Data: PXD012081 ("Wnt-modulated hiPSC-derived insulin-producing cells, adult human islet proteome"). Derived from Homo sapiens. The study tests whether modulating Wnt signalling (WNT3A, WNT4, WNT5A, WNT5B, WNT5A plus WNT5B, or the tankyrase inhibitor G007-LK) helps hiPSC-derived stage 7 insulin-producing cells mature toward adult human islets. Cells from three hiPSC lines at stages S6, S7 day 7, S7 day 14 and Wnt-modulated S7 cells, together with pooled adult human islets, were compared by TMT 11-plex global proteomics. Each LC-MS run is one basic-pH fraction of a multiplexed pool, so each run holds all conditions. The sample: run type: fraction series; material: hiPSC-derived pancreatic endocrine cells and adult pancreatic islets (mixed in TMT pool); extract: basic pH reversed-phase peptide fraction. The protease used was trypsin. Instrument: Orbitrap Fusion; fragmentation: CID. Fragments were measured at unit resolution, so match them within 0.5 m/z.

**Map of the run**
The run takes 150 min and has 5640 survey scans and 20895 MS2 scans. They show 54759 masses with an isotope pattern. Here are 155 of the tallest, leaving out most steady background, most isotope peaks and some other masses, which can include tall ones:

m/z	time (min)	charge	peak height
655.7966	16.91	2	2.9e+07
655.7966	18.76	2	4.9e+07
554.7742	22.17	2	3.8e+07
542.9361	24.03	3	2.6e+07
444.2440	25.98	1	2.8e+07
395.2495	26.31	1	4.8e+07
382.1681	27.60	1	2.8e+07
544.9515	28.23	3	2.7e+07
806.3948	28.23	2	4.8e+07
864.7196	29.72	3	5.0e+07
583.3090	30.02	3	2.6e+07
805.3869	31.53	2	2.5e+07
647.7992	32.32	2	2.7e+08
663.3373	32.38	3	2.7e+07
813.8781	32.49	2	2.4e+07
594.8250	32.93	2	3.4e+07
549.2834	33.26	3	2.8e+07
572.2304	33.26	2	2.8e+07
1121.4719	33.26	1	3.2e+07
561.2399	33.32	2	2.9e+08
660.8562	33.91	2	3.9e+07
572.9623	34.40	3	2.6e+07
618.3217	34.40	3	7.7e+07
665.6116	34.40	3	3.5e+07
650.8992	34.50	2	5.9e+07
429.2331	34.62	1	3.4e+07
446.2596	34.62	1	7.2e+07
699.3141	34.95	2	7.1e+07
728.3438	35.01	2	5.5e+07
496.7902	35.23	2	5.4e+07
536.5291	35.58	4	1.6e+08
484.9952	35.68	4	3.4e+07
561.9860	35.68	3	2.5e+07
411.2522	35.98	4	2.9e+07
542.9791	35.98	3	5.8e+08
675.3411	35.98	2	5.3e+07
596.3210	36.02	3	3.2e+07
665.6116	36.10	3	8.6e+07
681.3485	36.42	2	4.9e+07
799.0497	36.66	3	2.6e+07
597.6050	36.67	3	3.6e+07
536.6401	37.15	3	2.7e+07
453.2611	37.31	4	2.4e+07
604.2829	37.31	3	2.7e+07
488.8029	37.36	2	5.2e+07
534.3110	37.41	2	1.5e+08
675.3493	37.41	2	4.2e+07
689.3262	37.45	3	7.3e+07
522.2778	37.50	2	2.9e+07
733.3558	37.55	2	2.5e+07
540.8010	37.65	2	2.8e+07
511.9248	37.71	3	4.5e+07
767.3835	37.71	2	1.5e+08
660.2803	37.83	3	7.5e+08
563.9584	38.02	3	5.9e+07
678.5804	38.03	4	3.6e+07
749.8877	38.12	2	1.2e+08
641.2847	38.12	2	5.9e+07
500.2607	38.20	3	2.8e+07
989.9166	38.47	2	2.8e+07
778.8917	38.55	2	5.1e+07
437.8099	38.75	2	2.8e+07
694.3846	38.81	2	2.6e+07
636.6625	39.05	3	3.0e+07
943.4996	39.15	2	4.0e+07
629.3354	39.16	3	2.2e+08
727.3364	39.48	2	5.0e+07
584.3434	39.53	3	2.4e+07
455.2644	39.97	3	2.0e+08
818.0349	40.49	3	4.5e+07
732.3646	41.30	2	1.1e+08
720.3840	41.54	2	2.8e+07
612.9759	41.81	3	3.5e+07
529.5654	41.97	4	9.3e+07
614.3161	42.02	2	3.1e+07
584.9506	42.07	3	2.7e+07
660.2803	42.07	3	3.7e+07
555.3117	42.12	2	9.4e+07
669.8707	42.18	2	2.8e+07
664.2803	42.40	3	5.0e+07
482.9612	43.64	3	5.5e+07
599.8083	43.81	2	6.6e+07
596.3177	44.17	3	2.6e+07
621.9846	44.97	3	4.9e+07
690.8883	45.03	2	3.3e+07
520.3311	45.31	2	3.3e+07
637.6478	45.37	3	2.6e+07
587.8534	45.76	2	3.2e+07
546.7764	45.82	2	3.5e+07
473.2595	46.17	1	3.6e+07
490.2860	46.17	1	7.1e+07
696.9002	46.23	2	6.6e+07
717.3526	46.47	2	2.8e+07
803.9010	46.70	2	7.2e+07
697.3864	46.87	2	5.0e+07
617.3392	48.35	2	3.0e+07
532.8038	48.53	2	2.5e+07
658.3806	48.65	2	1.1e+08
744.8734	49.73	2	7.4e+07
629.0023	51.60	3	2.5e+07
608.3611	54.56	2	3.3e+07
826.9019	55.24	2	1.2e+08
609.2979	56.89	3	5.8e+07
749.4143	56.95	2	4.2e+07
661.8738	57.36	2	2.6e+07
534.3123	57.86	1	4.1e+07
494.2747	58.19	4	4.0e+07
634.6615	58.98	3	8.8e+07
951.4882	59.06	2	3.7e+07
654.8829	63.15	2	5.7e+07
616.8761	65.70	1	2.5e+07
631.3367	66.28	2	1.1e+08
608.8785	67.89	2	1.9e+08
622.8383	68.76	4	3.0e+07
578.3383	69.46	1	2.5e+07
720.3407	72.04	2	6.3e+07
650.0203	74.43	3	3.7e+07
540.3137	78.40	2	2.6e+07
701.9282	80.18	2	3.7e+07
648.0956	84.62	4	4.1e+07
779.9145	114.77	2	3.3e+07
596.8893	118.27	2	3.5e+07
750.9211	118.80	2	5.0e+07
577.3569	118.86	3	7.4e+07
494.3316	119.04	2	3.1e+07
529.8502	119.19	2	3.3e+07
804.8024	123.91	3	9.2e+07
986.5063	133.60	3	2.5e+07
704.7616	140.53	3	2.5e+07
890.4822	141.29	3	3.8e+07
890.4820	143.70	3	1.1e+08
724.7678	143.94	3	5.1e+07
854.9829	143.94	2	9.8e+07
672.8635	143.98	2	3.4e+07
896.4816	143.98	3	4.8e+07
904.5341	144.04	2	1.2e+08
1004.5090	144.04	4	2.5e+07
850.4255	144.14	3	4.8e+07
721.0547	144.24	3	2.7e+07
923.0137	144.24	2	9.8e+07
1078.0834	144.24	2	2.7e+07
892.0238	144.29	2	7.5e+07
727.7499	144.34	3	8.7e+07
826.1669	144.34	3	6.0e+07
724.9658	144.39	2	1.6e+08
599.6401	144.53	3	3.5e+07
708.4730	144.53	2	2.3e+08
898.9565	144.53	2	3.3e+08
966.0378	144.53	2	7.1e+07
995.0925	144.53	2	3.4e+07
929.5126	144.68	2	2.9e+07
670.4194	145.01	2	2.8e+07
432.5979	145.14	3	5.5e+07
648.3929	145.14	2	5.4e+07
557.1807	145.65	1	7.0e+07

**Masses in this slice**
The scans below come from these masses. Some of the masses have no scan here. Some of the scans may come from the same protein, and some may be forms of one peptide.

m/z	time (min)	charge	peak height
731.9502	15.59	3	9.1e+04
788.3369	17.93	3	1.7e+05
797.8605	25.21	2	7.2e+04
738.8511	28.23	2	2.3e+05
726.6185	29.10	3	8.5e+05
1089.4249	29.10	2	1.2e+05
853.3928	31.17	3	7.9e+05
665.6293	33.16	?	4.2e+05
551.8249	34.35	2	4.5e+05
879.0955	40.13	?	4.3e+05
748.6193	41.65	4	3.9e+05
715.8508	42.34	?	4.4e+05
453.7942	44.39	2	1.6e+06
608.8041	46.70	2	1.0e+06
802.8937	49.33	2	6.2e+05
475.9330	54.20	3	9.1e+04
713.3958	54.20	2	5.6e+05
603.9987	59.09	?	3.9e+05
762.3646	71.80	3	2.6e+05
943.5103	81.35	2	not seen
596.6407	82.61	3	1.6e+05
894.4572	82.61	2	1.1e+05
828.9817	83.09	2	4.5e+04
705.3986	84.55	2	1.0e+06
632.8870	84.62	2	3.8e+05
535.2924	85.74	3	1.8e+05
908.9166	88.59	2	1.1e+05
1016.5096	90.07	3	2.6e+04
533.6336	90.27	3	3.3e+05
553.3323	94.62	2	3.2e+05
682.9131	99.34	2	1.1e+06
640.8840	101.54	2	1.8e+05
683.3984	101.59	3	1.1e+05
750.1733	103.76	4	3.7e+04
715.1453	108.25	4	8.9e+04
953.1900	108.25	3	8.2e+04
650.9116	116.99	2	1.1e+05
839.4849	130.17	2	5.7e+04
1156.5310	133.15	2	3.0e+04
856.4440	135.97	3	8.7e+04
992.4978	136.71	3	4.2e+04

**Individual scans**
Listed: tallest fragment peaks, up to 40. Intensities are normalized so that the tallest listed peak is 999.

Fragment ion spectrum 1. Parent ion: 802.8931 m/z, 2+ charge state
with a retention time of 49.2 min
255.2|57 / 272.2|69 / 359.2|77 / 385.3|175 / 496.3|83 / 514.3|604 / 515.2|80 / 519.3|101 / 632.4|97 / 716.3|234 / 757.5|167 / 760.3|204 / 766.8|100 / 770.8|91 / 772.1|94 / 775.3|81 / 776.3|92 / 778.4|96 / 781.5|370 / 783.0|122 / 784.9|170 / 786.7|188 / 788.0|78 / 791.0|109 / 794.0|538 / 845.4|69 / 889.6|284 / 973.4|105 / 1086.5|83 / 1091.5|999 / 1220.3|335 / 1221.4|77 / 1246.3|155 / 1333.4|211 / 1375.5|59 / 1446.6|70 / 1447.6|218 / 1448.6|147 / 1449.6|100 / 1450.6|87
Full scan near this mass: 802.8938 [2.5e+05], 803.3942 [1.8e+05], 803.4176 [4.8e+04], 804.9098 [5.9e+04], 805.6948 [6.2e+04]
Identified fragments: 272.2 [y2 +PR]; 385.3 [y3 +I]; 514.3 [y4 +E]; 716.3 [y6 +SD]; 845.4 [y7 +E]; 973.4 [y8 +Q]; 1086.5 [y9 +L]; 1246.3 [y10 +C[Carbamidomethyl]]; 359.2 [b1 +[TMT6plex]-E]; 519.3 [b2 +C[Carbamidomethyl]]; 632.4 [b3 +L]; 760.3 [b4 +Q]; 889.6 [b5 +E]; 1091.5 [b7 +SD]; 1220.3 [b8 +E]; 1333.4 [b9 +I]; 255.2 [y2-NH3]; 496.3 [y4-H2O]; 794.0 [prec-H2O(2+)]; 515.2 [y4 iso1]; 1221.4 [b8 iso1]
Leading candidate: [TMT6plex]-EC[Carbamidomethyl]LQESDEIPR, probability 0.99

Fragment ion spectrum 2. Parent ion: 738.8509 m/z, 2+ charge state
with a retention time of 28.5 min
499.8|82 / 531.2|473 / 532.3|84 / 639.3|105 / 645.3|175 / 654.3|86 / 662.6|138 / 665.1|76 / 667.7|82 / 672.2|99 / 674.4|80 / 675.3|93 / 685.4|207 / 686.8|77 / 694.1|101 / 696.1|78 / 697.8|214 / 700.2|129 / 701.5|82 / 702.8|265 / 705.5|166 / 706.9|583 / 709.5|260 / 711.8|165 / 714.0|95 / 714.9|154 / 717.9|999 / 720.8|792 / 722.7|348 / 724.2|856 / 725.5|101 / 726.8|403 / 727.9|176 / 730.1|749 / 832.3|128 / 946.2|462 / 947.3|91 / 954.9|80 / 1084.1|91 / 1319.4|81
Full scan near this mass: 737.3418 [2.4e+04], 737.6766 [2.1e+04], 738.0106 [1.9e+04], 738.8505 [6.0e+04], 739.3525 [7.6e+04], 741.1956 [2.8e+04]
Identified fragments: 832.3 [y7]; 946.2 [y8 +N]; 531.2 [b3 +[TMT6plex]-GED]; 645.3 [b4 +N]; 724.2 [b5-H2O]; 730.1 [prec-H2O(2+)]; 532.3 [b3 iso1]; 947.3 [y8 iso1]
Leading candidate: [TMT6plex]-GEDNPNVESMR, probability 0.90

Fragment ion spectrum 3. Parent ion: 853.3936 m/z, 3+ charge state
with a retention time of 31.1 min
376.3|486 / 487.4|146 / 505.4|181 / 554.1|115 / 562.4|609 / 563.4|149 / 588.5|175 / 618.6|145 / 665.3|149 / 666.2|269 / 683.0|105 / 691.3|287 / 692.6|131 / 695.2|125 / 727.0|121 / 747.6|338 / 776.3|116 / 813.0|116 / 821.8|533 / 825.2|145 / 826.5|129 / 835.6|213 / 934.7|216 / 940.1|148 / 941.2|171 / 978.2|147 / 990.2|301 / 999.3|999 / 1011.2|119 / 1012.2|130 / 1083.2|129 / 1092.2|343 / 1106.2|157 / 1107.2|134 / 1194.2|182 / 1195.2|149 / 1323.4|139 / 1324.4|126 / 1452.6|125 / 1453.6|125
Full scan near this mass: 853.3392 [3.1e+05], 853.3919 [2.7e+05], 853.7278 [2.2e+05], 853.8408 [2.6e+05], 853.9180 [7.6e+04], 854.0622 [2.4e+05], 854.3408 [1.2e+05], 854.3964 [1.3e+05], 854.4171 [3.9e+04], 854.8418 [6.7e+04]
Identified fragments: 376.3 [y1 +K[TMT6plex]]; 505.4 [y2 +E]; 562.4 [y3 +G]; 691.3 [y4 +E]; 554.1 [y8(2+)]; 618.6 [y9(2+) +E]; 683.0 [y10(2+) +E]; 747.6 [y11(2+) +E]; 487.4 [b3 +[TMT6plex]-TGV]; 588.5 [b4 +T]; 776.3 [b6 +ST]; 1452.6 [b12]; 727.0 [b12(2+)]; 813.0 [b14(2+) +GD]; 999.3 [b17(2+) +DQE]; 1092.2 [b19(2+) +GE]; 990.2 [b17-H2O(2+)]; 1083.2 [b19-H2O(2+)]; 934.7 [b16(2+) or y6]; 563.4 [y3 iso1]; 1453.6 [b12 iso1]
Leading candidate: [TMT6plex]-TGVTSTSDSEEEGDDQEGEK[TMT6plex], probability 0.99

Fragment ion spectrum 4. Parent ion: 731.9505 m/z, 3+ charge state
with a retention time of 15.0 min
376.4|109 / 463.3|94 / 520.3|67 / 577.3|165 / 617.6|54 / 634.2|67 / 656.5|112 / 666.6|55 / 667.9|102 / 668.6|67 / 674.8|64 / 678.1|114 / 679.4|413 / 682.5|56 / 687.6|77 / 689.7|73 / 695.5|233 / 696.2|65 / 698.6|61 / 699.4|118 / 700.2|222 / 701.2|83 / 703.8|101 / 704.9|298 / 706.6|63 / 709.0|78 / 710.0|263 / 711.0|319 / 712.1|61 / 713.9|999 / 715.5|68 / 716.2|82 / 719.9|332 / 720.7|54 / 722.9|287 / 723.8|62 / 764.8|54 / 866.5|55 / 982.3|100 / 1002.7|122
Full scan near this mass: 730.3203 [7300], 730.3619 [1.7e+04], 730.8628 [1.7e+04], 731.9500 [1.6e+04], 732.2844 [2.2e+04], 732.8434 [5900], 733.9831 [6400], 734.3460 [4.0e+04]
Identified fragments: 376.4 [y1 +K[TMT6plex]]; 463.3 [y2 +S]; 520.3 [y3 +G]; 656.5 [y11(2+)]; 764.8 [y13(2+) +GC[Carbamidomethyl]]; 1002.7 [y17(2+)]; 716.2 [b12(2+)]; 866.5 [b16(2+)]; 577.3 [y4 or y9(2+)]
Leading candidate: [Acetyl]-M[Oxidation]DC[Carbamidomethyl]SNGC[Carbamidomethyl]SAEC[Carbamidomethyl]TGEGGSK[TMT6plex], probability 0.99

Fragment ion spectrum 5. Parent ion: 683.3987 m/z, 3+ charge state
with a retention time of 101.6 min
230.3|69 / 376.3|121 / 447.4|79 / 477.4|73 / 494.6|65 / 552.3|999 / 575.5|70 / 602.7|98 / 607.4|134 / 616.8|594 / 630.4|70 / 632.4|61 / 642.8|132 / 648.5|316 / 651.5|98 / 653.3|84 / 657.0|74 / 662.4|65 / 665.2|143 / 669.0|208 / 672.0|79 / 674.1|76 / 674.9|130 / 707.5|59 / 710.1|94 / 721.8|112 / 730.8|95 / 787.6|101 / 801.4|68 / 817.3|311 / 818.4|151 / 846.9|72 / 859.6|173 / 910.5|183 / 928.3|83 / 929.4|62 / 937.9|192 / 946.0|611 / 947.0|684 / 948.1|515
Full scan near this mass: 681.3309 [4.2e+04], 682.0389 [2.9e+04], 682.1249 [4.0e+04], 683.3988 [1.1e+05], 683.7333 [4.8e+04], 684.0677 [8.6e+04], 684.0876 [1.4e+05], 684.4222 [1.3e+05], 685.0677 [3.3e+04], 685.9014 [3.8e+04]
Identified fragments: 376.3 [y1 +K[TMT6plex]]; 447.4 [y2 +A]; 607.4 [y3 +C[Carbamidomethyl]]; 817.3 [y5 +PL]; 710.1 [y8(2+) +K[TMT6plex]DE]; 859.6 [y10(2+) +WI]; 630.4 [b3 +[TMT6plex]-TWI]; 494.6 [b4(2+) +K[TMT6plex]]; 552.3 [b5(2+) +D]; 616.8 [b6(2+) +E]; 665.2 [b7(2+) +P]; 721.8 [b8(2+) +L]; 801.4 [b9(2+) +C[Carbamidomethyl]]; 818.4 [y5 iso1]
Leading candidate: [TMT6plex]-TWIK[TMT6plex]DEPLC[Carbamidomethyl]AK[TMT6plex], probability 0.99

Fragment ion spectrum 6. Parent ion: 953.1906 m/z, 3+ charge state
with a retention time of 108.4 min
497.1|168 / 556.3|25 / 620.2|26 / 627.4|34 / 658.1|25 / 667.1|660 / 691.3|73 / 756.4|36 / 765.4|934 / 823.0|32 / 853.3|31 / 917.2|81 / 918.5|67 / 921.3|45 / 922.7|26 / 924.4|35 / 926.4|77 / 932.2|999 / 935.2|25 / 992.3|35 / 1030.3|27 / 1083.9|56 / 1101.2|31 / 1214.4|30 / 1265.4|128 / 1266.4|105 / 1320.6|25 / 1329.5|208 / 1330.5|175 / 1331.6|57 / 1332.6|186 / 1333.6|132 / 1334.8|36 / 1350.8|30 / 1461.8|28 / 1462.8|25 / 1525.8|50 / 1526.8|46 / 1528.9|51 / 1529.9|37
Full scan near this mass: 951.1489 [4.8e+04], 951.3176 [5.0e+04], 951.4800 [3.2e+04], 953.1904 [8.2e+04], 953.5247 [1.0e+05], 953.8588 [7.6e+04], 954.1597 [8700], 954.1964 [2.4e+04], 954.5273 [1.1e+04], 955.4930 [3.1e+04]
Identified fragments: 921.3 [y4]; 992.3 [y5 +A]; 497.1 [y5(2+)]; 1332.6 [y8 +PQD]; 667.1 [y8(2+)]; 1528.9 [y10 +PV]; 765.4 [y10(2+)]; 1083.9 [y16(2+)]; 620.2 [b4]; 691.3 [b5 +A]; 917.2 [b7 +PE]; 1030.3 [b8 +L]; 1214.4 [b10 +AL]; 1329.5 [b11 +D]; 924.4 [b16-H2O(2+)]; 1330.5 [b11 iso1]; 1333.6 [y8 iso1]; 1529.9 [y10 iso1]
Leading candidate: [TMT6plex]-M[Oxidation]GGEAPELALDPVPQDASTK[TMT6plex]K[TMT6plex], probability 0.99

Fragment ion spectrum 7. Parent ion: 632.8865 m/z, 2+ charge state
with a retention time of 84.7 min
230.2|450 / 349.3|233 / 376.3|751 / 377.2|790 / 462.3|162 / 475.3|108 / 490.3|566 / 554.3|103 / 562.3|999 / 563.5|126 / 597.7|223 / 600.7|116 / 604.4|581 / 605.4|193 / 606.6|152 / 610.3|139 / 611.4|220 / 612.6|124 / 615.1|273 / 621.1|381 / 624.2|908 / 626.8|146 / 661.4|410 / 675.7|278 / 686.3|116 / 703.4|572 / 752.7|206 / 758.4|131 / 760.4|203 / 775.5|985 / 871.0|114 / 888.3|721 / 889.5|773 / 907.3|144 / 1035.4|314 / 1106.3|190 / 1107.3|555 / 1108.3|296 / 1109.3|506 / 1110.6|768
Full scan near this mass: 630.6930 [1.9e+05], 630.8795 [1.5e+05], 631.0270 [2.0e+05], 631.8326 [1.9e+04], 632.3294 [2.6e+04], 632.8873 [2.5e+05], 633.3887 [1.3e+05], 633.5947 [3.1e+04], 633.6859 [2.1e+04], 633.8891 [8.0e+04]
Identified fragments: 376.3 [y1 +K[TMT6plex]]; 562.3 [y3 +GE]; 661.4 [y4 +V]; 775.5 [y5 +N]; 888.3 [y6 +I]; 377.2 [b1 +[TMT6plex]-F]; 490.3 [b2 +I]; 604.4 [b3 +N]; 703.4 [b4 +V]; 760.4 [b5 +G]; 889.5 [b6 +E]; 758.4 [y5-NH3]; 686.3 [b4-NH3]; 349.3 [a1]; 462.3 [a2]; 624.2 [prec-H2O(2+)]; 563.5 [y3 iso1]; 605.4 [b3 iso1]
Leading candidate: [TMT6plex]-FINVGEK[TMT6plex], probability 0.99

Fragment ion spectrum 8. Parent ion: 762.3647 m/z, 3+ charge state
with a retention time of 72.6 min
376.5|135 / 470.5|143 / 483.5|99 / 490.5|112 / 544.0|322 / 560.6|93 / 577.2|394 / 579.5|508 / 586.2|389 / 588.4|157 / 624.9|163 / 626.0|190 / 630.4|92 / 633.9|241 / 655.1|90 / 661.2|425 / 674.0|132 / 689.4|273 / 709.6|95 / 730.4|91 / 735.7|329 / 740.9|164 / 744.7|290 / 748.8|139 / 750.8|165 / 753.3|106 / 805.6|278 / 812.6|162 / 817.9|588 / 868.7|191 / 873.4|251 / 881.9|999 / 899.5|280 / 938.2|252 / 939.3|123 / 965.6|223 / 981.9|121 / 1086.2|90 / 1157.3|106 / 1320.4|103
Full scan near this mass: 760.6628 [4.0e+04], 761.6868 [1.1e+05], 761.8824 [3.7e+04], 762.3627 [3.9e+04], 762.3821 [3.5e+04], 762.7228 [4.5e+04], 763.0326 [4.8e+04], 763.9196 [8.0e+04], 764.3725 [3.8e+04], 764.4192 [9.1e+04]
Identified fragments: 376.5 [y1 +K[TMT6plex]]; 490.5 [y2 +N]; 805.6 [y6]; 965.6 [y7 +C[Carbamidomethyl]]; 483.5 [y7(2+)]; 674.0 [y10(2+) +M[Oxidation]AY]; 709.6 [y11(2+) +A]; 868.7 [b6]; 470.5 [b7(2+) +A]; 544.0 [b8(2+) +M[Oxidation]]; 579.5 [b9(2+) +A]; 661.2 [b10(2+) +Y]; 740.9 [b11(2+) +C[Carbamidomethyl]]
Leading candidate: [TMT6plex]-SGMYTVAM[Oxidation]AYC[Carbamidomethyl]GSGNNK[TMT6plex], probability 0.98

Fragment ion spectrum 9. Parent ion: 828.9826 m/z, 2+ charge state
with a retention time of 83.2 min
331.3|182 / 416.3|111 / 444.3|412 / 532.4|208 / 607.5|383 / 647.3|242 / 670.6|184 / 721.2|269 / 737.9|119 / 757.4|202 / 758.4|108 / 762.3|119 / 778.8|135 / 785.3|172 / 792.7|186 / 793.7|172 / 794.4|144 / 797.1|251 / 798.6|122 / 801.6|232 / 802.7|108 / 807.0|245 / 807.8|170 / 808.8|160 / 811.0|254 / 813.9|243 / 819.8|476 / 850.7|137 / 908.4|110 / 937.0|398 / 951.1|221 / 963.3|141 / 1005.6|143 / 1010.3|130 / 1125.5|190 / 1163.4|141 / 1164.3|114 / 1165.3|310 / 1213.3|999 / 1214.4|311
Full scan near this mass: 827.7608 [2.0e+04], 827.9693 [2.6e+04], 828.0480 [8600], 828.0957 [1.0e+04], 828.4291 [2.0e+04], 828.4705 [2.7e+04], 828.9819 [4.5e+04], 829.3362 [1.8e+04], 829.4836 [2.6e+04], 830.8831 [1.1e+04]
Identified fragments: 532.4 [y3 +VGK[TMT6plex]]; 647.3 [y4 +D]; 762.3 [y5 +D]; 1213.3 [y10]; 607.5 [y10(2+)]; 331.3 [b1 +[TMT6plex]-T]; 444.3 [b2 +L]; 1125.5 [b9]; 416.3 [a2 or y2-NH3]; 819.8 [prec-H2O(2+)]; 1214.4 [y10 iso1]
Leading candidate: [TMT6plex]-TLPPTVGDDVGK[TMT6plex], probability 0.99

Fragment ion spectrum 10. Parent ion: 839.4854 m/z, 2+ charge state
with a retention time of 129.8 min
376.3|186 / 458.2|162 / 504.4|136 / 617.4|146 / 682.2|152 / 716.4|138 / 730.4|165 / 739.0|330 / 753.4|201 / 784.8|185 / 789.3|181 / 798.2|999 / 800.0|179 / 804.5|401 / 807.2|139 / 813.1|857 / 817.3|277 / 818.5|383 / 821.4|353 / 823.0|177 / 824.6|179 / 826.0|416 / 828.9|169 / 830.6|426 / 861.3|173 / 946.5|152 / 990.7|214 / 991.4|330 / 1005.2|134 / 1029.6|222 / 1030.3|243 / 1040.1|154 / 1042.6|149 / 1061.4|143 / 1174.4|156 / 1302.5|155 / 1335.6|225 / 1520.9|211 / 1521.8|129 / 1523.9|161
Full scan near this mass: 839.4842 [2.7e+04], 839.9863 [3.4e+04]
Identified fragments: 376.3 [y1 +K[TMT6plex]]; 504.4 [y2 +Q]; 617.4 [y3 +L]; 730.4 [y4 +L]; 817.3 [y5 +S]; 946.5 [y6 +E]; 1335.6 [y10]; 861.3 [b6]; 1061.4 [b8 +SL]; 1174.4 [b9 +L]; 1302.5 [b10 +Q]; 830.6 [prec-H2O(2+)]
Leading candidate: [TMT6plex]-IGSNMESLLQK[TMT6plex], probability 0.99

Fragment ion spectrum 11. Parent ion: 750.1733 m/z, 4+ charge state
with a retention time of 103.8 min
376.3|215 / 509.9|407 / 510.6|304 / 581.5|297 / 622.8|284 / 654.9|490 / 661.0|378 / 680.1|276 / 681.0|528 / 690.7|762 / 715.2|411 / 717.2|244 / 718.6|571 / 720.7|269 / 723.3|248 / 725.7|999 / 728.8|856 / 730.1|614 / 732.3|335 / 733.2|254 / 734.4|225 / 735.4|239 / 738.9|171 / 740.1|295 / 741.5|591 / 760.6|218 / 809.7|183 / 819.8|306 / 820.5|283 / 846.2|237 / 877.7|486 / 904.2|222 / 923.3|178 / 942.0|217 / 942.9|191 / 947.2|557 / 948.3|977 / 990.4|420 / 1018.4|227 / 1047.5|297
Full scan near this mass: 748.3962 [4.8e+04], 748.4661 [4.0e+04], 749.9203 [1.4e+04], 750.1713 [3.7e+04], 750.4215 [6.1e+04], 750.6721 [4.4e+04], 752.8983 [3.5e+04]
Identified fragments: 376.3 [y1 +K[TMT6plex]]; 581.5 [y7(2+)]; 690.7 [y9(2+) +AF]; 740.1 [y10(2+) +V]; 819.8 [y11(2+) +C[Carbamidomethyl]]; 877.7 [y12(2+) +D]; 942.0 [y13(2+) +E]; 990.4 [y14(2+) +P]; 661.0 [y14(3+)]; 1047.5 [y15(2+) +N]; 509.9 [b5(2+)]; 760.6 [b9(2+)]; 654.9 [y8(2+) or y14-H2O(3+)]
Leading candidate: [TMT6plex]-K[TMT6plex]VFANPEDC[Carbamidomethyl]VAFGK[TMT6plex]GENAK[TMT6plex], probability 0.99

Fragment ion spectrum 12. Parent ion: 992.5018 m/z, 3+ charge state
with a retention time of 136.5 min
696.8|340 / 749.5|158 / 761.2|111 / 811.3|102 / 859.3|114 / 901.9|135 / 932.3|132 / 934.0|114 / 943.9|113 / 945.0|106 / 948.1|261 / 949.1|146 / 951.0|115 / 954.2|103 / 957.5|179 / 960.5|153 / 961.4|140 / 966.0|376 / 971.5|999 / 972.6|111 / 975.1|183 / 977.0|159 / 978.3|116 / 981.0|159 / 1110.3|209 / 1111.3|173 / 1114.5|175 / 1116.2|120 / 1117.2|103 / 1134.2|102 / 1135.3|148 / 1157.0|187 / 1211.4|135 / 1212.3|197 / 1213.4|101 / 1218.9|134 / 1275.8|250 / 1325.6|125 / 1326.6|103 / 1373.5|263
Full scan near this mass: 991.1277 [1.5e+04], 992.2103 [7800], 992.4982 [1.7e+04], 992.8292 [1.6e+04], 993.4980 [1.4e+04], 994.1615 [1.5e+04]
Identified fragments: 811.3 [y7]; 1110.3 [y10 +GNQ]; 1211.4 [y11 +T]; 971.5 [y17(2+)]; 948.1 [b8]; 1134.2 [b10 +SV]; 1373.5 [b12-H2O]; 949.1 [b8 iso1]; 1111.3 [y10 iso1]
Leading candidate: [TMT6plex]-EGAFDGAASVQELM[Oxidation]LTGNQLETVHGR, probability 0.90

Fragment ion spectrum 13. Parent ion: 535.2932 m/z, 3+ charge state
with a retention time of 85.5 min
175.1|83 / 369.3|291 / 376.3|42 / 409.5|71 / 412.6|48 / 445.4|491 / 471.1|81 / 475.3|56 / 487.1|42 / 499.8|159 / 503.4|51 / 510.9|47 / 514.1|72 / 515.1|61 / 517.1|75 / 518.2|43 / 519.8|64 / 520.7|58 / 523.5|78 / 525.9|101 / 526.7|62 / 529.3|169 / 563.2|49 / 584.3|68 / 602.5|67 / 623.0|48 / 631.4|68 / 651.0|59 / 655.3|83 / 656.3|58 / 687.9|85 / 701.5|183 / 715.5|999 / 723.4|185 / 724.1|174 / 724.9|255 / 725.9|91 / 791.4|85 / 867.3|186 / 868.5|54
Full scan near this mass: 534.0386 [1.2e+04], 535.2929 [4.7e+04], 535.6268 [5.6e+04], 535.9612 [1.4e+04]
Identified fragments: 175.1 [y1 +R]; 514.1 [y4 +LPE]; 475.3 [y9(2+)]; 510.9 [y10(2+) +A]; 631.4 [y12(2+) +QI]; 471.1 [b2 +[TMT6plex]-IQ]; 584.3 [b3 +I]; 655.3 [b4 +A]; 445.4 [b6(2+) +PD[Cation:Na]]; 517.1 [b8(2+) +SG]; 602.5 [b10(2+) +GL]; 651.0 [b11(2+) +P]; 715.5 [b12(2+) +E]; 529.3 [prec-H2O(3+)]
Leading candidate: [TMT6plex]-IQIAPDSGGLPER with a sodium ion in place of a proton (+21.982 Da); the site is not settled, probability 0.90

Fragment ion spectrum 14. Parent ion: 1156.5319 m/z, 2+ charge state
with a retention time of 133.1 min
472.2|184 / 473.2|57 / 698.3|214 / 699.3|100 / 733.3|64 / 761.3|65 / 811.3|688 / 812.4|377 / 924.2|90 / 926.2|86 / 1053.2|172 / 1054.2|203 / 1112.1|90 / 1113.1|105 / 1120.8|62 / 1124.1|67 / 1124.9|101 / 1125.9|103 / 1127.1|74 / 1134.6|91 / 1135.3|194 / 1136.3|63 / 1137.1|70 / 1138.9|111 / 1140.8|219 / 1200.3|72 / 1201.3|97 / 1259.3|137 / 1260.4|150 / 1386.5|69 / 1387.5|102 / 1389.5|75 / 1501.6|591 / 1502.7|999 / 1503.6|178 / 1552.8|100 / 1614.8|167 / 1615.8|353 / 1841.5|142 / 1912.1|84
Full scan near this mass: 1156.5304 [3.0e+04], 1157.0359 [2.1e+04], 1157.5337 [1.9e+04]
Identified fragments: 472.2 [y4]; 698.3 [y6 +PE]; 811.3 [y7 +I]; 926.2 [y8 +D]; 761.3 [b5]; 924.2 [b6 +Y]; 1053.2 [b7 +E]; 1200.3 [b8 +F]; 1386.5 [b10 +GE]; 1501.6 [b11 +D]; 1614.8 [b12 +I]; 733.3 [a5]; 473.2 [y4 iso1]; 699.3 [y6 iso1]; 812.4 [y7 iso1]
Leading candidate: [TMT6plex]-ED[Dehydrated]GTFYEFGEDIPEAPER, probability 0.45 / [TMT6plex]-EDGT[Dehydrated]FYEFGEDIPEAPER, probability 0.25 / [TMT6plex]-E[Dehydrated]DGTFYEFGEDIPEAPER, probability 0.15 / other, probability 0.15
Localization is not certain.

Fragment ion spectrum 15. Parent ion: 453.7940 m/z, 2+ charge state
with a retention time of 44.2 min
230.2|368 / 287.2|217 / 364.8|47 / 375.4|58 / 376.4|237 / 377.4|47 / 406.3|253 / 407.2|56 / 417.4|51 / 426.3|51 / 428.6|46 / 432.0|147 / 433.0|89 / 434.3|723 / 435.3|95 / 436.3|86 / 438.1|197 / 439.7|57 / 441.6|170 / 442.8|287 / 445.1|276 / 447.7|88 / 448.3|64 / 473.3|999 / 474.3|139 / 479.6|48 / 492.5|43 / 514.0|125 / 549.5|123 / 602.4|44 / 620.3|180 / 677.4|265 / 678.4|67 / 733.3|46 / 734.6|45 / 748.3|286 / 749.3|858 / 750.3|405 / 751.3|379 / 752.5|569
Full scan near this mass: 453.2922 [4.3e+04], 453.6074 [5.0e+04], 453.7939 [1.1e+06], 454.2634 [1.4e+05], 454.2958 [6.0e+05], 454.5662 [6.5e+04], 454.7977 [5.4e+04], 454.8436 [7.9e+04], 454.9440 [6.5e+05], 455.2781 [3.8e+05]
Identified fragments: nothing assigned
Leading candidate: unassigned

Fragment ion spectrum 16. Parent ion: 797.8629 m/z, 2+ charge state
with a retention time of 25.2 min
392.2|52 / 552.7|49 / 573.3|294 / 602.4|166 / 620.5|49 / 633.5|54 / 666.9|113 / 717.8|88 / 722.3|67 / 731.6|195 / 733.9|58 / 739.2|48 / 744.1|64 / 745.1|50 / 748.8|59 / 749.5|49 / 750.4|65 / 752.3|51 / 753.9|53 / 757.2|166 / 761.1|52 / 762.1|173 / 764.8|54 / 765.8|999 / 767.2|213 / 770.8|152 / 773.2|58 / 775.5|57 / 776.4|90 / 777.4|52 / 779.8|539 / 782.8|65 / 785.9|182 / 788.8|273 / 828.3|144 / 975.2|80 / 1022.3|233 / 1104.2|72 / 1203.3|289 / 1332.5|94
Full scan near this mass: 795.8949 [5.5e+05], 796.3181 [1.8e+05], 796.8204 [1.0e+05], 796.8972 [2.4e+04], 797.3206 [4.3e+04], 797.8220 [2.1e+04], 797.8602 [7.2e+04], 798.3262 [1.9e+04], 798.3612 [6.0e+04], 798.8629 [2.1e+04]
Identified fragments: 392.2 [y3 +EED]; 767.2 [y6 +M[Oxidation]EV]; 1022.3 [y9 +PSA]; 573.3 [b3 +[TMT6plex]-QTN]; 757.2 [b5 +PS]; 828.3 [b6 +A]; 975.2 [b7 +M[Oxidation]]; 1104.2 [b8 +E]; 1203.3 [b9 +V]; 1332.5 [b10 +E]; 739.2 [b5-H2O]; 788.8 [prec-H2O(2+)]
Leading candidate: [TMT6plex]-QTNPSAM[Oxidation]EVEED, probability 0.99

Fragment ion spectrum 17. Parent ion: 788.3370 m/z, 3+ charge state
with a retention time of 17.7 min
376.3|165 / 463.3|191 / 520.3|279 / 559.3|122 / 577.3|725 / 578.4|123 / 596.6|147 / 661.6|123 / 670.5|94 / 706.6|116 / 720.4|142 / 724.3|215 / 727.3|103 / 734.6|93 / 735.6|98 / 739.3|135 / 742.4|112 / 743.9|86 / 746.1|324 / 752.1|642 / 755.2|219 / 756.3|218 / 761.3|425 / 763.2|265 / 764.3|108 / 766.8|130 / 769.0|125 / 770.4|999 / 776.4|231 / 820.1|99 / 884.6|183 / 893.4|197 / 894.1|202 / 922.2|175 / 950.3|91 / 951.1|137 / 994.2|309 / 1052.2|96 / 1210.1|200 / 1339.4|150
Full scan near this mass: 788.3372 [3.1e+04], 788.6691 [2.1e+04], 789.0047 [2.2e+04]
Identified fragments: 376.3 [y1 +K[TMT6plex]]; 463.3 [y2 +S]; 520.3 [y3 +G]; 577.3 [y4 +G]; 706.6 [y5 +E]; 763.2 [y6 +G]; 720.4 [b4]; 1052.2 [b7 +N[Deamidated]GC[Carbamidomethyl]]; 1339.4 [b10 +SAE]; 670.5 [b10(2+)]; 894.1 [b14(2+)]; 951.1 [b16(2+) +GG]; 994.2 [b17(2+) +S]; 559.3 [y4-H2O]; 727.3 [y12-H2O(2+)]; 578.4 [y4 iso1]; 764.3 [y6 iso1]
Leading candidate: [TMT6plex]-QDC[Carbamidomethyl]SN[Deamidated]GC[Carbamidomethyl]SAEC[Carbamidomethyl]TGEGGSK[TMT6plex], probability 0.90

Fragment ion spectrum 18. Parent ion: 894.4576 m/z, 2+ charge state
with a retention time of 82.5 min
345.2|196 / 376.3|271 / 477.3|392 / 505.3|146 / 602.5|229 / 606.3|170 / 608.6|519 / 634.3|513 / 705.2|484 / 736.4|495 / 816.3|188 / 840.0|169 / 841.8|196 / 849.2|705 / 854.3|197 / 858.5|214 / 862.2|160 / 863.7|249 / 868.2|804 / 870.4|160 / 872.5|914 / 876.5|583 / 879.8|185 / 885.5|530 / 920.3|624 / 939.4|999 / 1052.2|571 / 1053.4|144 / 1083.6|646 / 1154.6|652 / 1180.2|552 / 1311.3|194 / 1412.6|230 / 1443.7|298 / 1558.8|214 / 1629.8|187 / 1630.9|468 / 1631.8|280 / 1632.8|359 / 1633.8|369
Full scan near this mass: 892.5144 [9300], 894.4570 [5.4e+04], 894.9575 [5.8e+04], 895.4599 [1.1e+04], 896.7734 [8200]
Identified fragments: 376.3 [y1 +K[TMT6plex]]; 477.3 [y2 +T]; 736.4 [y4 +QM]; 920.3 [y6 +AL]; 1083.6 [y7 +Y]; 1154.6 [y8 +A]; 1443.7 [y10 +C[Carbamidomethyl]E]; 345.2 [b1 +[TMT6plex]-D]; 505.3 [b2 +C[Carbamidomethyl]]; 634.3 [b3 +E]; 705.2 [b4 +A]; 868.2 [b5 +Y]; 939.4 [b6 +A]; 1412.6 [b10]; 606.3 [a3]; 885.5 [prec-H2O(2+)]
Leading candidate: [TMT6plex]-DC[Carbamidomethyl]EAYALQMTK[TMT6plex], probability 0.99

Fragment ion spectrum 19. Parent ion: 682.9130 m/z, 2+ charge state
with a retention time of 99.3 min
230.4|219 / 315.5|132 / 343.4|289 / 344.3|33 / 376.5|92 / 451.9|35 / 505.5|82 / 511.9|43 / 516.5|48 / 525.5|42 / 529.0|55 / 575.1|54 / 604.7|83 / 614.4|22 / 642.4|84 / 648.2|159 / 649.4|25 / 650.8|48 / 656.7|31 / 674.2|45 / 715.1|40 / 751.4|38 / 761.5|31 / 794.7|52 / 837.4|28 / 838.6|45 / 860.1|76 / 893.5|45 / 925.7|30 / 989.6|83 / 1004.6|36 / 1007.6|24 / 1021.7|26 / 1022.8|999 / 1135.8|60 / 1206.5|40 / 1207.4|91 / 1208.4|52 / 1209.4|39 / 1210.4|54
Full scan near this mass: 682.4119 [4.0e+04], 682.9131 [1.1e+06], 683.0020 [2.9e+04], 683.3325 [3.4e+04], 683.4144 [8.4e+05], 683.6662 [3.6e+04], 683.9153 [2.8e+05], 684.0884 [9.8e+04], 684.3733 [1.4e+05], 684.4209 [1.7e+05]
Identified fragments: 376.5 [y1 +K[TMT6plex]]; 505.5 [y2 +E]; 604.7 [y3 +V]; 838.6 [y5 +SF]; 925.7 [y6 +S]; 1022.8 [y7 +P]; 511.9 [y7(2+)]; 343.4 [b1 +[TMT6plex]-L]; 614.4 [b4 +PSS]; 761.5 [b5 +F]; 989.6 [b7 +VE]; 315.5 [a1]; 674.2 [prec-H2O(2+)]
Leading candidate: [TMT6plex]-LPSSFVEK[TMT6plex], probability 0.99

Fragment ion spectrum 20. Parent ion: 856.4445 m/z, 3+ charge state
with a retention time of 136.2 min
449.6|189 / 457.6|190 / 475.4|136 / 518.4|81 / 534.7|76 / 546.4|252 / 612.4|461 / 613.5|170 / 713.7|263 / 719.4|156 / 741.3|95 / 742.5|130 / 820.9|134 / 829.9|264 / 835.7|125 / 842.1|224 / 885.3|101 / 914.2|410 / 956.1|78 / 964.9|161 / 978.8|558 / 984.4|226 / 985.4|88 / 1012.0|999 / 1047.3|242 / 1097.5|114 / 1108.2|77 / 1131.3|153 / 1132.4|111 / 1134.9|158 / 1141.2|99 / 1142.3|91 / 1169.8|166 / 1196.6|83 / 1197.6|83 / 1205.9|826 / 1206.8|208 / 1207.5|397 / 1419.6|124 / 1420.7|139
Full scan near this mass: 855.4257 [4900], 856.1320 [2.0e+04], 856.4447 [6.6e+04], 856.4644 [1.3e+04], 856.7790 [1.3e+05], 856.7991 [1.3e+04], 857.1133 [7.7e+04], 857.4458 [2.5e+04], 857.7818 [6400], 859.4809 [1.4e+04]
Identified fragments: 612.4 [y5]; 741.3 [y6 +E]; 449.6 [y7(2+) +R]; 885.3 [y16(2+)]; 1012.0 [y19(2+) +PVG]; 1047.3 [y20(2+) +A]; 1097.5 [y21(2+) +T]; 1141.2 [y22(2+) +S]; 475.4 [b3 +[TMT6plex]-GST]; 546.4 [b4 +A]; 742.5 [b6 +PV]; 914.2 [b17(2+)]; 978.8 [b18(2+) +E]; 518.4 [a4]; 613.5 [y5 iso1]
Leading candidate: [TMT6plex]-GSTAPVGGGAFPTIVEREPWD[Dehydrated]GR, probability 0.80 / other, probability 0.20

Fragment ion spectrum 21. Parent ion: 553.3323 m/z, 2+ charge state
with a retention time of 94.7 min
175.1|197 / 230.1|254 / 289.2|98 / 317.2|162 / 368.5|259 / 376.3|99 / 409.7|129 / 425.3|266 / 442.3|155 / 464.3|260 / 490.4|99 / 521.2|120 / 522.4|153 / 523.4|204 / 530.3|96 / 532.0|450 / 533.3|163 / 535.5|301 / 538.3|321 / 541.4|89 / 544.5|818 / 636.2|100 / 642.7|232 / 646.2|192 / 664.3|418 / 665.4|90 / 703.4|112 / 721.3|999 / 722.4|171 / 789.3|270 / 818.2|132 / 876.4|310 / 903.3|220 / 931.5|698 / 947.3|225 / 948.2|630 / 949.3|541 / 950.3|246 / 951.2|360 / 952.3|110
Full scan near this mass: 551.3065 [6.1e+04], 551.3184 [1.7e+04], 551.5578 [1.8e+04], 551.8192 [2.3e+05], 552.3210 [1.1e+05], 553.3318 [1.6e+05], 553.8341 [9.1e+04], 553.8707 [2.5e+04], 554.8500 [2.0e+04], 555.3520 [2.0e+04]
Identified fragments: 175.1 [y1 +R]; 442.3 [y4 +GPL]; 789.3 [y7 +FSL]; 317.2 [b1 +[TMT6plex]-S]; 464.3 [b2 +F]; 664.3 [b4 +SL]; 721.3 [b5 +G]; 931.5 [b7 +PL]; 425.3 [y4-NH3]; 533.3 [b3-H2O]; 646.2 [b4-H2O]; 703.4 [b5-H2O]; 289.2 [a1]; 523.4 [a3]; 544.5 [prec-H2O(2+)]; 665.4 [b4 iso1]; 722.4 [b5 iso1]
Leading candidate: [TMT6plex]-SFSLGPLR, probability 0.99

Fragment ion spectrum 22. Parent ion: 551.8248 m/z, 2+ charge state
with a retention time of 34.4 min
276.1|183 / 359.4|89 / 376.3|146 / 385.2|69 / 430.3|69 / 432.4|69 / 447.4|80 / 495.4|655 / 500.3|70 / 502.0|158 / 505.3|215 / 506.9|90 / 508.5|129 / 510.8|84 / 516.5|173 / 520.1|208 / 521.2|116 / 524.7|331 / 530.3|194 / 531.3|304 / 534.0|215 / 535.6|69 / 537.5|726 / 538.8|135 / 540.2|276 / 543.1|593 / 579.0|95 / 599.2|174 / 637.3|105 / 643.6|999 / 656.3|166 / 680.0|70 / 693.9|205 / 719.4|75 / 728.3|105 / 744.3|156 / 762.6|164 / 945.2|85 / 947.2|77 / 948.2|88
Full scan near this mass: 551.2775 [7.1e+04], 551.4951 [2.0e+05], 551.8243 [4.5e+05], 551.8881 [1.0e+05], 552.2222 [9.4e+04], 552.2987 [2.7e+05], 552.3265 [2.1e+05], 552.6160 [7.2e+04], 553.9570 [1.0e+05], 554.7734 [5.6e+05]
Identified fragments: 744.3 [y7]; 430.3 [b2 +[TMT6plex]-EA]; 656.3 [b4 +LI]
Leading candidate: [TMT6plex]-EALISQGR, probability 0.90

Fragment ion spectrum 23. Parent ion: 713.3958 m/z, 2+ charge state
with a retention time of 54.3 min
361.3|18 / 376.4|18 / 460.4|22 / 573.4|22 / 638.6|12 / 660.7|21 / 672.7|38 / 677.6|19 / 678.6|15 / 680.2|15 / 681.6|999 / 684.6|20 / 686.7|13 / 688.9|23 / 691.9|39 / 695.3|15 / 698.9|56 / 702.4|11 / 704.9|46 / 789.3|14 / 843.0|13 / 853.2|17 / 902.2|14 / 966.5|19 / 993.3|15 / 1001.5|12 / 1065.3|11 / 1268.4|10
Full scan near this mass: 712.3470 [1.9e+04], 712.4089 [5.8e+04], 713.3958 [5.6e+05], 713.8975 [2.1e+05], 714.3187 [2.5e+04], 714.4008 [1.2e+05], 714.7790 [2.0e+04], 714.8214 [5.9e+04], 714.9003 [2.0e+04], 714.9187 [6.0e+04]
Identified fragments: 376.4 [y1 +K[TMT6plex]]; 361.3 [b1 +[TMT6plex]-M]; 460.4 [b2 +V]; 573.4 [b3 +L]
Leading candidate: [TMT6plex]-MVLSNM[Oxidation]EK[TMT6plex], probability 0.90

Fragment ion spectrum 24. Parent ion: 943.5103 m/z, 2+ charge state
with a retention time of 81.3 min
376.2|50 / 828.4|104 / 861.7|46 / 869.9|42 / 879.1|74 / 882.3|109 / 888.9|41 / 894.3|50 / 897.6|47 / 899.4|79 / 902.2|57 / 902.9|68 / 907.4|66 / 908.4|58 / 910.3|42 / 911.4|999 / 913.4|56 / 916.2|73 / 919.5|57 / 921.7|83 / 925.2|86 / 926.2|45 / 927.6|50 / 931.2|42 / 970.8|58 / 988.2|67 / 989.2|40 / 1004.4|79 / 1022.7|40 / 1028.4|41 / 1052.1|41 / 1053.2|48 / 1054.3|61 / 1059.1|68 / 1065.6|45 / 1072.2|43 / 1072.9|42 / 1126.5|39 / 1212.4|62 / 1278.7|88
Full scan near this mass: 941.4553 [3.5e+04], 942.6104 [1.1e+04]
Identified fragments: 376.2 [y1 +K[TMT6plex]]; 882.3 [y6]; 1054.3 [y8 +GD]; 1212.4 [y10 +SA]; 1004.4 [b8]
Leading candidate: [TMT6plex]-IM[Oxidation]AISAGDAYASNK[TMT6plex], probability 0.90

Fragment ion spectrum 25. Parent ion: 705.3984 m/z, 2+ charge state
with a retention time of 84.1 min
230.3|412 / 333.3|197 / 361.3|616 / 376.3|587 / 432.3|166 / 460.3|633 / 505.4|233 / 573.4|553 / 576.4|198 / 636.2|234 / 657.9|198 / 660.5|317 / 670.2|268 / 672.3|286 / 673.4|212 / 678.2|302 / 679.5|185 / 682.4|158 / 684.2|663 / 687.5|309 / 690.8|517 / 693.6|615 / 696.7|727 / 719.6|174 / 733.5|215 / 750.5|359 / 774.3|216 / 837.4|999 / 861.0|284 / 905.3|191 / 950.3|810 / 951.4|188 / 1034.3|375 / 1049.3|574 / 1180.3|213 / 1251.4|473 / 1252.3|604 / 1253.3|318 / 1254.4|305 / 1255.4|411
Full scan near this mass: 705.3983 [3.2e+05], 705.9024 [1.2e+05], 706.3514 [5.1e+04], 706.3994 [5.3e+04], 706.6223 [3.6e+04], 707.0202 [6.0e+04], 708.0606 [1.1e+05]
Relative to scan 23, this peptide measures about 15.99 Da lighter. The peaks in common include that scan's b1, b2, b3 and y1.
Identified fragments: 376.3 [y1 +K[TMT6plex]]; 505.4 [y2 +E]; 636.2 [y3 +M]; 750.5 [y4 +N]; 837.4 [y5 +S]; 950.3 [y6 +L]; 1049.3 [y7 +V]; 361.3 [b1 +[TMT6plex]-M]; 460.3 [b2 +V]; 573.4 [b3 +L]; 660.5 [b4 +S]; 774.3 [b5 +N]; 905.3 [b6 +M]; 1034.3 [b7 +E]; 733.5 [y4-NH3]; 333.3 [a1]; 432.3 [a2]; 696.7 [prec-H2O(2+)]; 951.4 [y6 iso1]
Leading candidate: [TMT6plex]-MVLSNMEK[TMT6plex], probability 0.99

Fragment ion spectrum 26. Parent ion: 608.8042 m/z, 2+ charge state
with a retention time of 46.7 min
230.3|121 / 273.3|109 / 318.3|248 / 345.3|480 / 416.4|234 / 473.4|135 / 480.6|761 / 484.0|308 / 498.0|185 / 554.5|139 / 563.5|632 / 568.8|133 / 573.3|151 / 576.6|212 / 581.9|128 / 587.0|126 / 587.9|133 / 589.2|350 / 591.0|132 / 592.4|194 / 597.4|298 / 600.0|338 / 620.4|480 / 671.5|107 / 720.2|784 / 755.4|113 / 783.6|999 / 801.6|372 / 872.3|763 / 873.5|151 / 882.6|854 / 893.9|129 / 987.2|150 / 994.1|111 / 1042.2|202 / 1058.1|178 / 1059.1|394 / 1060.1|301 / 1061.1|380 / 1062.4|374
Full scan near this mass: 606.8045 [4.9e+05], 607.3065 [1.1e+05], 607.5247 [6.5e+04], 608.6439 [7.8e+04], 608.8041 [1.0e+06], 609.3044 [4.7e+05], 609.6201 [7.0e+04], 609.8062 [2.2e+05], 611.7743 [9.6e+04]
Identified fragments: 597.4 [y4]; 801.6 [y6 +GF]; 345.3 [b1 +[TMT6plex]-D]; 416.4 [b2 +A]; 473.4 [b3 +G]; 620.4 [b4 +F]; 783.6 [b5 +Y]; 882.6 [b6 +V]; 318.3 [y2-NH3]; 600.0 [prec-H2O(2+)]
Leading candidate: [TMT6plex]-DAGFYVC[Carbamidomethyl]R, probability 0.99

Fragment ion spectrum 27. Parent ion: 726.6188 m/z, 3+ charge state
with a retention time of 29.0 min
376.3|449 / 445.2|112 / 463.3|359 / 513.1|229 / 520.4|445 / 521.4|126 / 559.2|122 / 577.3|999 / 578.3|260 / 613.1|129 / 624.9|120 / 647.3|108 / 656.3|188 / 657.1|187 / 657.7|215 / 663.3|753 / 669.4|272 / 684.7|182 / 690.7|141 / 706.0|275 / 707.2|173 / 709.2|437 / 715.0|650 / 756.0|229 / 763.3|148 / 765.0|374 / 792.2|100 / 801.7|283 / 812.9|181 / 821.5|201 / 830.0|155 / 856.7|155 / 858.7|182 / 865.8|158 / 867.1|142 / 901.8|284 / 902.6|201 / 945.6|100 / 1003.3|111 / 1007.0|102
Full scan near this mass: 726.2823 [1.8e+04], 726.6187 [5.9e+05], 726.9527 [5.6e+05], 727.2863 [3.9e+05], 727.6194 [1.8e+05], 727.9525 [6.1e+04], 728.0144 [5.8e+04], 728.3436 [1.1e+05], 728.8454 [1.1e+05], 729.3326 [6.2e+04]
Against scan 4, this peptide measures about 16.00 Da lighter. Shared peaks include that scan's y1, y2, y3, y11(2+) and y13(2+).
Identified fragments: 376.3 [y1 +K[TMT6plex]]; 463.3 [y2 +S]; 520.4 [y3 +G]; 577.3 [y4 +G]; 763.3 [y6 +GE]; 613.1 [y10(2+)]; 656.3 [y11(2+) +S]; 765.0 [y13(2+) +GC[Carbamidomethyl]]; 945.6 [y16(2+) +C[Carbamidomethyl]SN]; 657.7 [b11(2+)]; 830.0 [b15(2+)]; 901.8 [b17(2+) +GS]; 792.2 [b14-H2O(2+)]; 521.4 [y3 iso1]; 578.3 [y4 iso1]
Leading candidate: [Acetyl]-MDC[Carbamidomethyl]SNGC[Carbamidomethyl]SAEC[Carbamidomethyl]TGEGGSK[TMT6plex], probability 0.99

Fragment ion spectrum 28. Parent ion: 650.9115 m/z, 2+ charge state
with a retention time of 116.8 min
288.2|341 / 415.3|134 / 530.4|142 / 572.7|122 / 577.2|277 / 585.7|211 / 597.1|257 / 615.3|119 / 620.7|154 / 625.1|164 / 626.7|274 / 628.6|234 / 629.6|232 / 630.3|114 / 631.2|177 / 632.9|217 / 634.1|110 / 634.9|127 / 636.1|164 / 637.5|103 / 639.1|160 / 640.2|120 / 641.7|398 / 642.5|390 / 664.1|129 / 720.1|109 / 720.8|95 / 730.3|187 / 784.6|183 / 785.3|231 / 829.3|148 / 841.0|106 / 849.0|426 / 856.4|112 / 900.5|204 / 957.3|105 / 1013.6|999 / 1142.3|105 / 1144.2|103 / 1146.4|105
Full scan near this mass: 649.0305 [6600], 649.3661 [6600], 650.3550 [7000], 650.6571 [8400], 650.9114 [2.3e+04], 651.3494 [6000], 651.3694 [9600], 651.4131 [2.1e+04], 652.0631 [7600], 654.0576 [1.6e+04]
Identified fragments: 288.2 [y2 +LR]; 856.4 [y8]; 631.2 [b4]; 730.3 [b5 +V]; 829.3 [b6 +V]; 900.5 [b7 +A]; 1013.6 [b8 +L]; 641.7 [prec-H2O(2+)]
Leading candidate: [TMT6plex]-NTSVVVALLR, probability 0.99

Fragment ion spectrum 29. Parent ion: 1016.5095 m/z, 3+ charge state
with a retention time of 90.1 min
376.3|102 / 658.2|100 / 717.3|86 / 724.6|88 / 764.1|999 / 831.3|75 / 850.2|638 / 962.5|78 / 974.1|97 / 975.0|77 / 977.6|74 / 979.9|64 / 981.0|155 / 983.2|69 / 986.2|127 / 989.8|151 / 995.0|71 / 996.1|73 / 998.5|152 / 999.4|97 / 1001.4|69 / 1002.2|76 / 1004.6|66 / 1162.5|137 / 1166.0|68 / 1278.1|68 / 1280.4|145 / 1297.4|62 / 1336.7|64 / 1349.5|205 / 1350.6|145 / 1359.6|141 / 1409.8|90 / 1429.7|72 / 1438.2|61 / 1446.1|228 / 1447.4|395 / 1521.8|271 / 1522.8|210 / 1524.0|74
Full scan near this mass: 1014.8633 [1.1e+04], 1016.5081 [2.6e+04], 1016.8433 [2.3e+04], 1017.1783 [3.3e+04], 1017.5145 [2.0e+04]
Identified fragments: 376.3 [y1 +K[TMT6plex]]; 717.3 [y5]; 831.3 [y6 +N]; 1349.5 [y11]; 1521.8 [y13 +GD]; 981.0 [y17(2+)]; 1162.5 [y20(2+) +SYI]; 1278.1 [y22(2+) +TE]; 1359.6 [y23(2+) +Y]; 658.2 [b9(2+)]; 764.1 [b11(2+) +PD]; 850.2 [b13(2+) +GD]; 1166.0 [b19(2+)]; 1280.4 [b22(2+) +GGN]; 1336.7 [b23(2+) +I]; 724.6 [b4 or y12-NH3(2+)]; 1350.6 [y11 iso1]; 1522.8 [y13 iso1]
Leading candidate: [TMT6plex]-TYTESYIARPDGDC[Carbamidomethyl]ASSLNGGNIK[TMT6plex], probability 0.99

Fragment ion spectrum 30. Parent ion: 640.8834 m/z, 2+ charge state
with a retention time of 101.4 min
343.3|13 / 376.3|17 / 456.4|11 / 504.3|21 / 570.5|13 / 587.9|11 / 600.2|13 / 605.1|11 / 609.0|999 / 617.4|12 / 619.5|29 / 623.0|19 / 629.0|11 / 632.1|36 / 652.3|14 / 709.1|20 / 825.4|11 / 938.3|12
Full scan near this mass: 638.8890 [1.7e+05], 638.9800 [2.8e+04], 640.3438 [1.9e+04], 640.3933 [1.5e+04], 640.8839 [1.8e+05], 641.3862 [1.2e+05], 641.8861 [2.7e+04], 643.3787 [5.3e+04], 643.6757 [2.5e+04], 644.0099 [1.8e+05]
Identified fragments: 619.5 [b3 +[TMT6plex]-LLY]; 632.1 [prec-H2O(2+)]
Leading candidate: [TMT6plex]-LLYGM[Oxidation]ALVR, probability 0.90

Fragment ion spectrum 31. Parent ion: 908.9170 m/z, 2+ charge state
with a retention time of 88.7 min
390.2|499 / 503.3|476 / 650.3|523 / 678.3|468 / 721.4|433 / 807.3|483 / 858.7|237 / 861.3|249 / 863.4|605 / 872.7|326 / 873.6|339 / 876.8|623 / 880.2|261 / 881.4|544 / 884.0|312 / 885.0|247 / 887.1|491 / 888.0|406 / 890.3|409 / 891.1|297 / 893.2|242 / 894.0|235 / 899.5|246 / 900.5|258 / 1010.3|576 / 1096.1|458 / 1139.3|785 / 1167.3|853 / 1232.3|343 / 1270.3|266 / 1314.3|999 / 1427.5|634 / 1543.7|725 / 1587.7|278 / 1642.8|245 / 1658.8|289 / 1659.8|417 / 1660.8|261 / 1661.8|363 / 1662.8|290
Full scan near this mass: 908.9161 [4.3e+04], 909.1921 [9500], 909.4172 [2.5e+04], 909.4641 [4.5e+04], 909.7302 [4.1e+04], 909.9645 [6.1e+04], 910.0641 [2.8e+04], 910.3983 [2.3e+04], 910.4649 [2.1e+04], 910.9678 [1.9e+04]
Identified fragments: 678.3 [y6]; 807.3 [y7 +E]; 1096.1 [y9 +C[Carbamidomethyl]E]; 1167.3 [y10 +A]; 1314.3 [y11 +F]; 1427.5 [y12 +I]; 390.2 [b1 +[TMT6plex]-C[Carbamidomethyl]]; 503.3 [b2 +I]; 650.3 [b3 +F]; 721.4 [b4 +A]; 881.4 [b5 +C[Carbamidomethyl]]; 1010.3 [b6 +E]; 1139.3 [b7 +E]; 1270.3 [b8 +M]; 1543.7 [b11 +SGE]; 1642.8 [b12 +V]; 863.4 [b5-H2O]
Leading candidate: [TMT6plex]-C[Carbamidomethyl]IFAC[Carbamidomethyl]EEMSGEVR, probability 0.99

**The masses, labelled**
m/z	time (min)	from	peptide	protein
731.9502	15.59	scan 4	[Acetyl]-M[Oxidation]DC[Carbamidomethyl]SNGC[Carbamidomethyl]SAEC[Carbamidomethyl]TGEGGSK[TMT6plex]	a variant or close relative of BCAT1
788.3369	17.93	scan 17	[TMT6plex]-QDC[Carbamidomethyl]SN[Deamidated]GC[Carbamidomethyl]SAEC[Carbamidomethyl]TGEGGSK[TMT6plex]	a variant or close relative of BCAT1
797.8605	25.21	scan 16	[TMT6plex]-QTNPSAM[Oxidation]EVEED	VCP
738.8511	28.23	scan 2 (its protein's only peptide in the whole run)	[TMT6plex]-GEDNPNVESMR	TBC1D16 (rests on one peptide)
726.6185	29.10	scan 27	[Acetyl]-MDC[Carbamidomethyl]SNGC[Carbamidomethyl]SAEC[Carbamidomethyl]TGEGGSK[TMT6plex]	a variant or close relative of BCAT1
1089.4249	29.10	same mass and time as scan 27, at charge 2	[Acetyl]-MDC[Carbamidomethyl]SNGC[Carbamidomethyl]SAEC[Carbamidomethyl]TGEGGSK[TMT6plex]	a variant or close relative of BCAT1
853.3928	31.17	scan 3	[TMT6plex]-TGVTSTSDSEEEGDDQEGEK[TMT6plex]	PSIP1
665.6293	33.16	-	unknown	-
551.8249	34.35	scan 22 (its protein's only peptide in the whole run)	[TMT6plex]-EALISQGR	CCDC127 (rests on one peptide)
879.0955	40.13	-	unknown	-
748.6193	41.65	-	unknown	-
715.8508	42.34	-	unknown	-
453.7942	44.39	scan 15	unknown	-
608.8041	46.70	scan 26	[TMT6plex]-DAGFYVC[Carbamidomethyl]R	MALT1
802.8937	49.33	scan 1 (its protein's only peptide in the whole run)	[TMT6plex]-EC[Carbamidomethyl]LQESDEIPR	IFT52 (rests on one peptide)
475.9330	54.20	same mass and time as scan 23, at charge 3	[TMT6plex]-MVLSNM[Oxidation]EK[TMT6plex]	IMPA1
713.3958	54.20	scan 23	[TMT6plex]-MVLSNM[Oxidation]EK[TMT6plex]	IMPA1
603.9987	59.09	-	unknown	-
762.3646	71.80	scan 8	[TMT6plex]-SGMYTVAM[Oxidation]AYC[Carbamidomethyl]GSGNNK[TMT6plex]	PSMD1
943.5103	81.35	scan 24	[TMT6plex]-IM[Oxidation]AISAGDAYASNK[TMT6plex]	PKP2
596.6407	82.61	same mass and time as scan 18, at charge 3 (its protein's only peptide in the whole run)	[TMT6plex]-DC[Carbamidomethyl]EAYALQMTK[TMT6plex]	MTREX (rests on one peptide)
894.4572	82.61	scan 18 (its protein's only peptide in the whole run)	[TMT6plex]-DC[Carbamidomethyl]EAYALQMTK[TMT6plex]	MTREX (rests on one peptide)
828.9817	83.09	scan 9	[TMT6plex]-TLPPTVGDDVGK[TMT6plex]	CPSF6
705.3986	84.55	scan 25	[TMT6plex]-MVLSNMEK[TMT6plex]	IMPA1
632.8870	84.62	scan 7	[TMT6plex]-FINVGEK[TMT6plex]	WDHD1 (or a close relative)
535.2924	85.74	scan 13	[TMT6plex]-IQIAPDSGGLPER plus a sodium ion in place of a proton (+21.982 Da), site not determined	FUBP1
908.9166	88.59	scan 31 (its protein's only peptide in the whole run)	[TMT6plex]-C[Carbamidomethyl]IFAC[Carbamidomethyl]EEMSGEVR	CHUK (rests on one peptide)
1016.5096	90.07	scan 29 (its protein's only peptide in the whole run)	[TMT6plex]-TYTESYIARPDGDC[Carbamidomethyl]ASSLNGGNIK[TMT6plex]	ZC2HC1A (rests on one peptide)
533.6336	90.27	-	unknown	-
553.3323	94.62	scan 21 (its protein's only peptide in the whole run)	[TMT6plex]-SFSLGPLR	IFIT5 (rests on one peptide)
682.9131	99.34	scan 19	[TMT6plex]-LPSSFVEK[TMT6plex]	SMG1
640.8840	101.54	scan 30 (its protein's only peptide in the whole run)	[TMT6plex]-LLYGM[Oxidation]ALVR	LAS1L (rests on one peptide)
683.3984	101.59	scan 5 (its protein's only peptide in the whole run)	[TMT6plex]-TWIK[TMT6plex]DEPLC[Carbamidomethyl]AK[TMT6plex]	SENP5 (rests on one peptide)
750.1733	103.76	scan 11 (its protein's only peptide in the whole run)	[TMT6plex]-K[TMT6plex]VFANPEDC[Carbamidomethyl]VAFGK[TMT6plex]GENAK[TMT6plex]	MGST1 (rests on one peptide)
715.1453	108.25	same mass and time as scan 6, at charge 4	[TMT6plex]-M[Oxidation]GGEAPELALDPVPQDASTK[TMT6plex]K[TMT6plex]	BAX
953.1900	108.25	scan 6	[TMT6plex]-M[Oxidation]GGEAPELALDPVPQDASTK[TMT6plex]K[TMT6plex]	BAX
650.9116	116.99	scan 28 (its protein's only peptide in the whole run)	[TMT6plex]-NTSVVVALLR	TANC1 (rests on one peptide)
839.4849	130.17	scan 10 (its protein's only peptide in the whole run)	[TMT6plex]-IGSNMESLLQK[TMT6plex]	TASOR (rests on one peptide)
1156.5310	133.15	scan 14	[TMT6plex]-ED[Dehydrated]GTFYEFGEDIPEAPER (site uncertain)	NARS1
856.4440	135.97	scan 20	[TMT6plex]-GSTAPVGGGAFPTIVEREPWD[Dehydrated]GR (uncertain)	PDIA6, if the peptide is right
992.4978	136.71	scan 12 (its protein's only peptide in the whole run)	[TMT6plex]-EGAFDGAASVQELM[Oxidation]LTGNQLETVHGR	SLIT3 (rests on one peptide)

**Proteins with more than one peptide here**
- Scans 4, 17 and 27: 2 peptides of Branched-chain-amino-acid aminotransferase, cytosolic (BCAT1, P54687) or of its close relatives.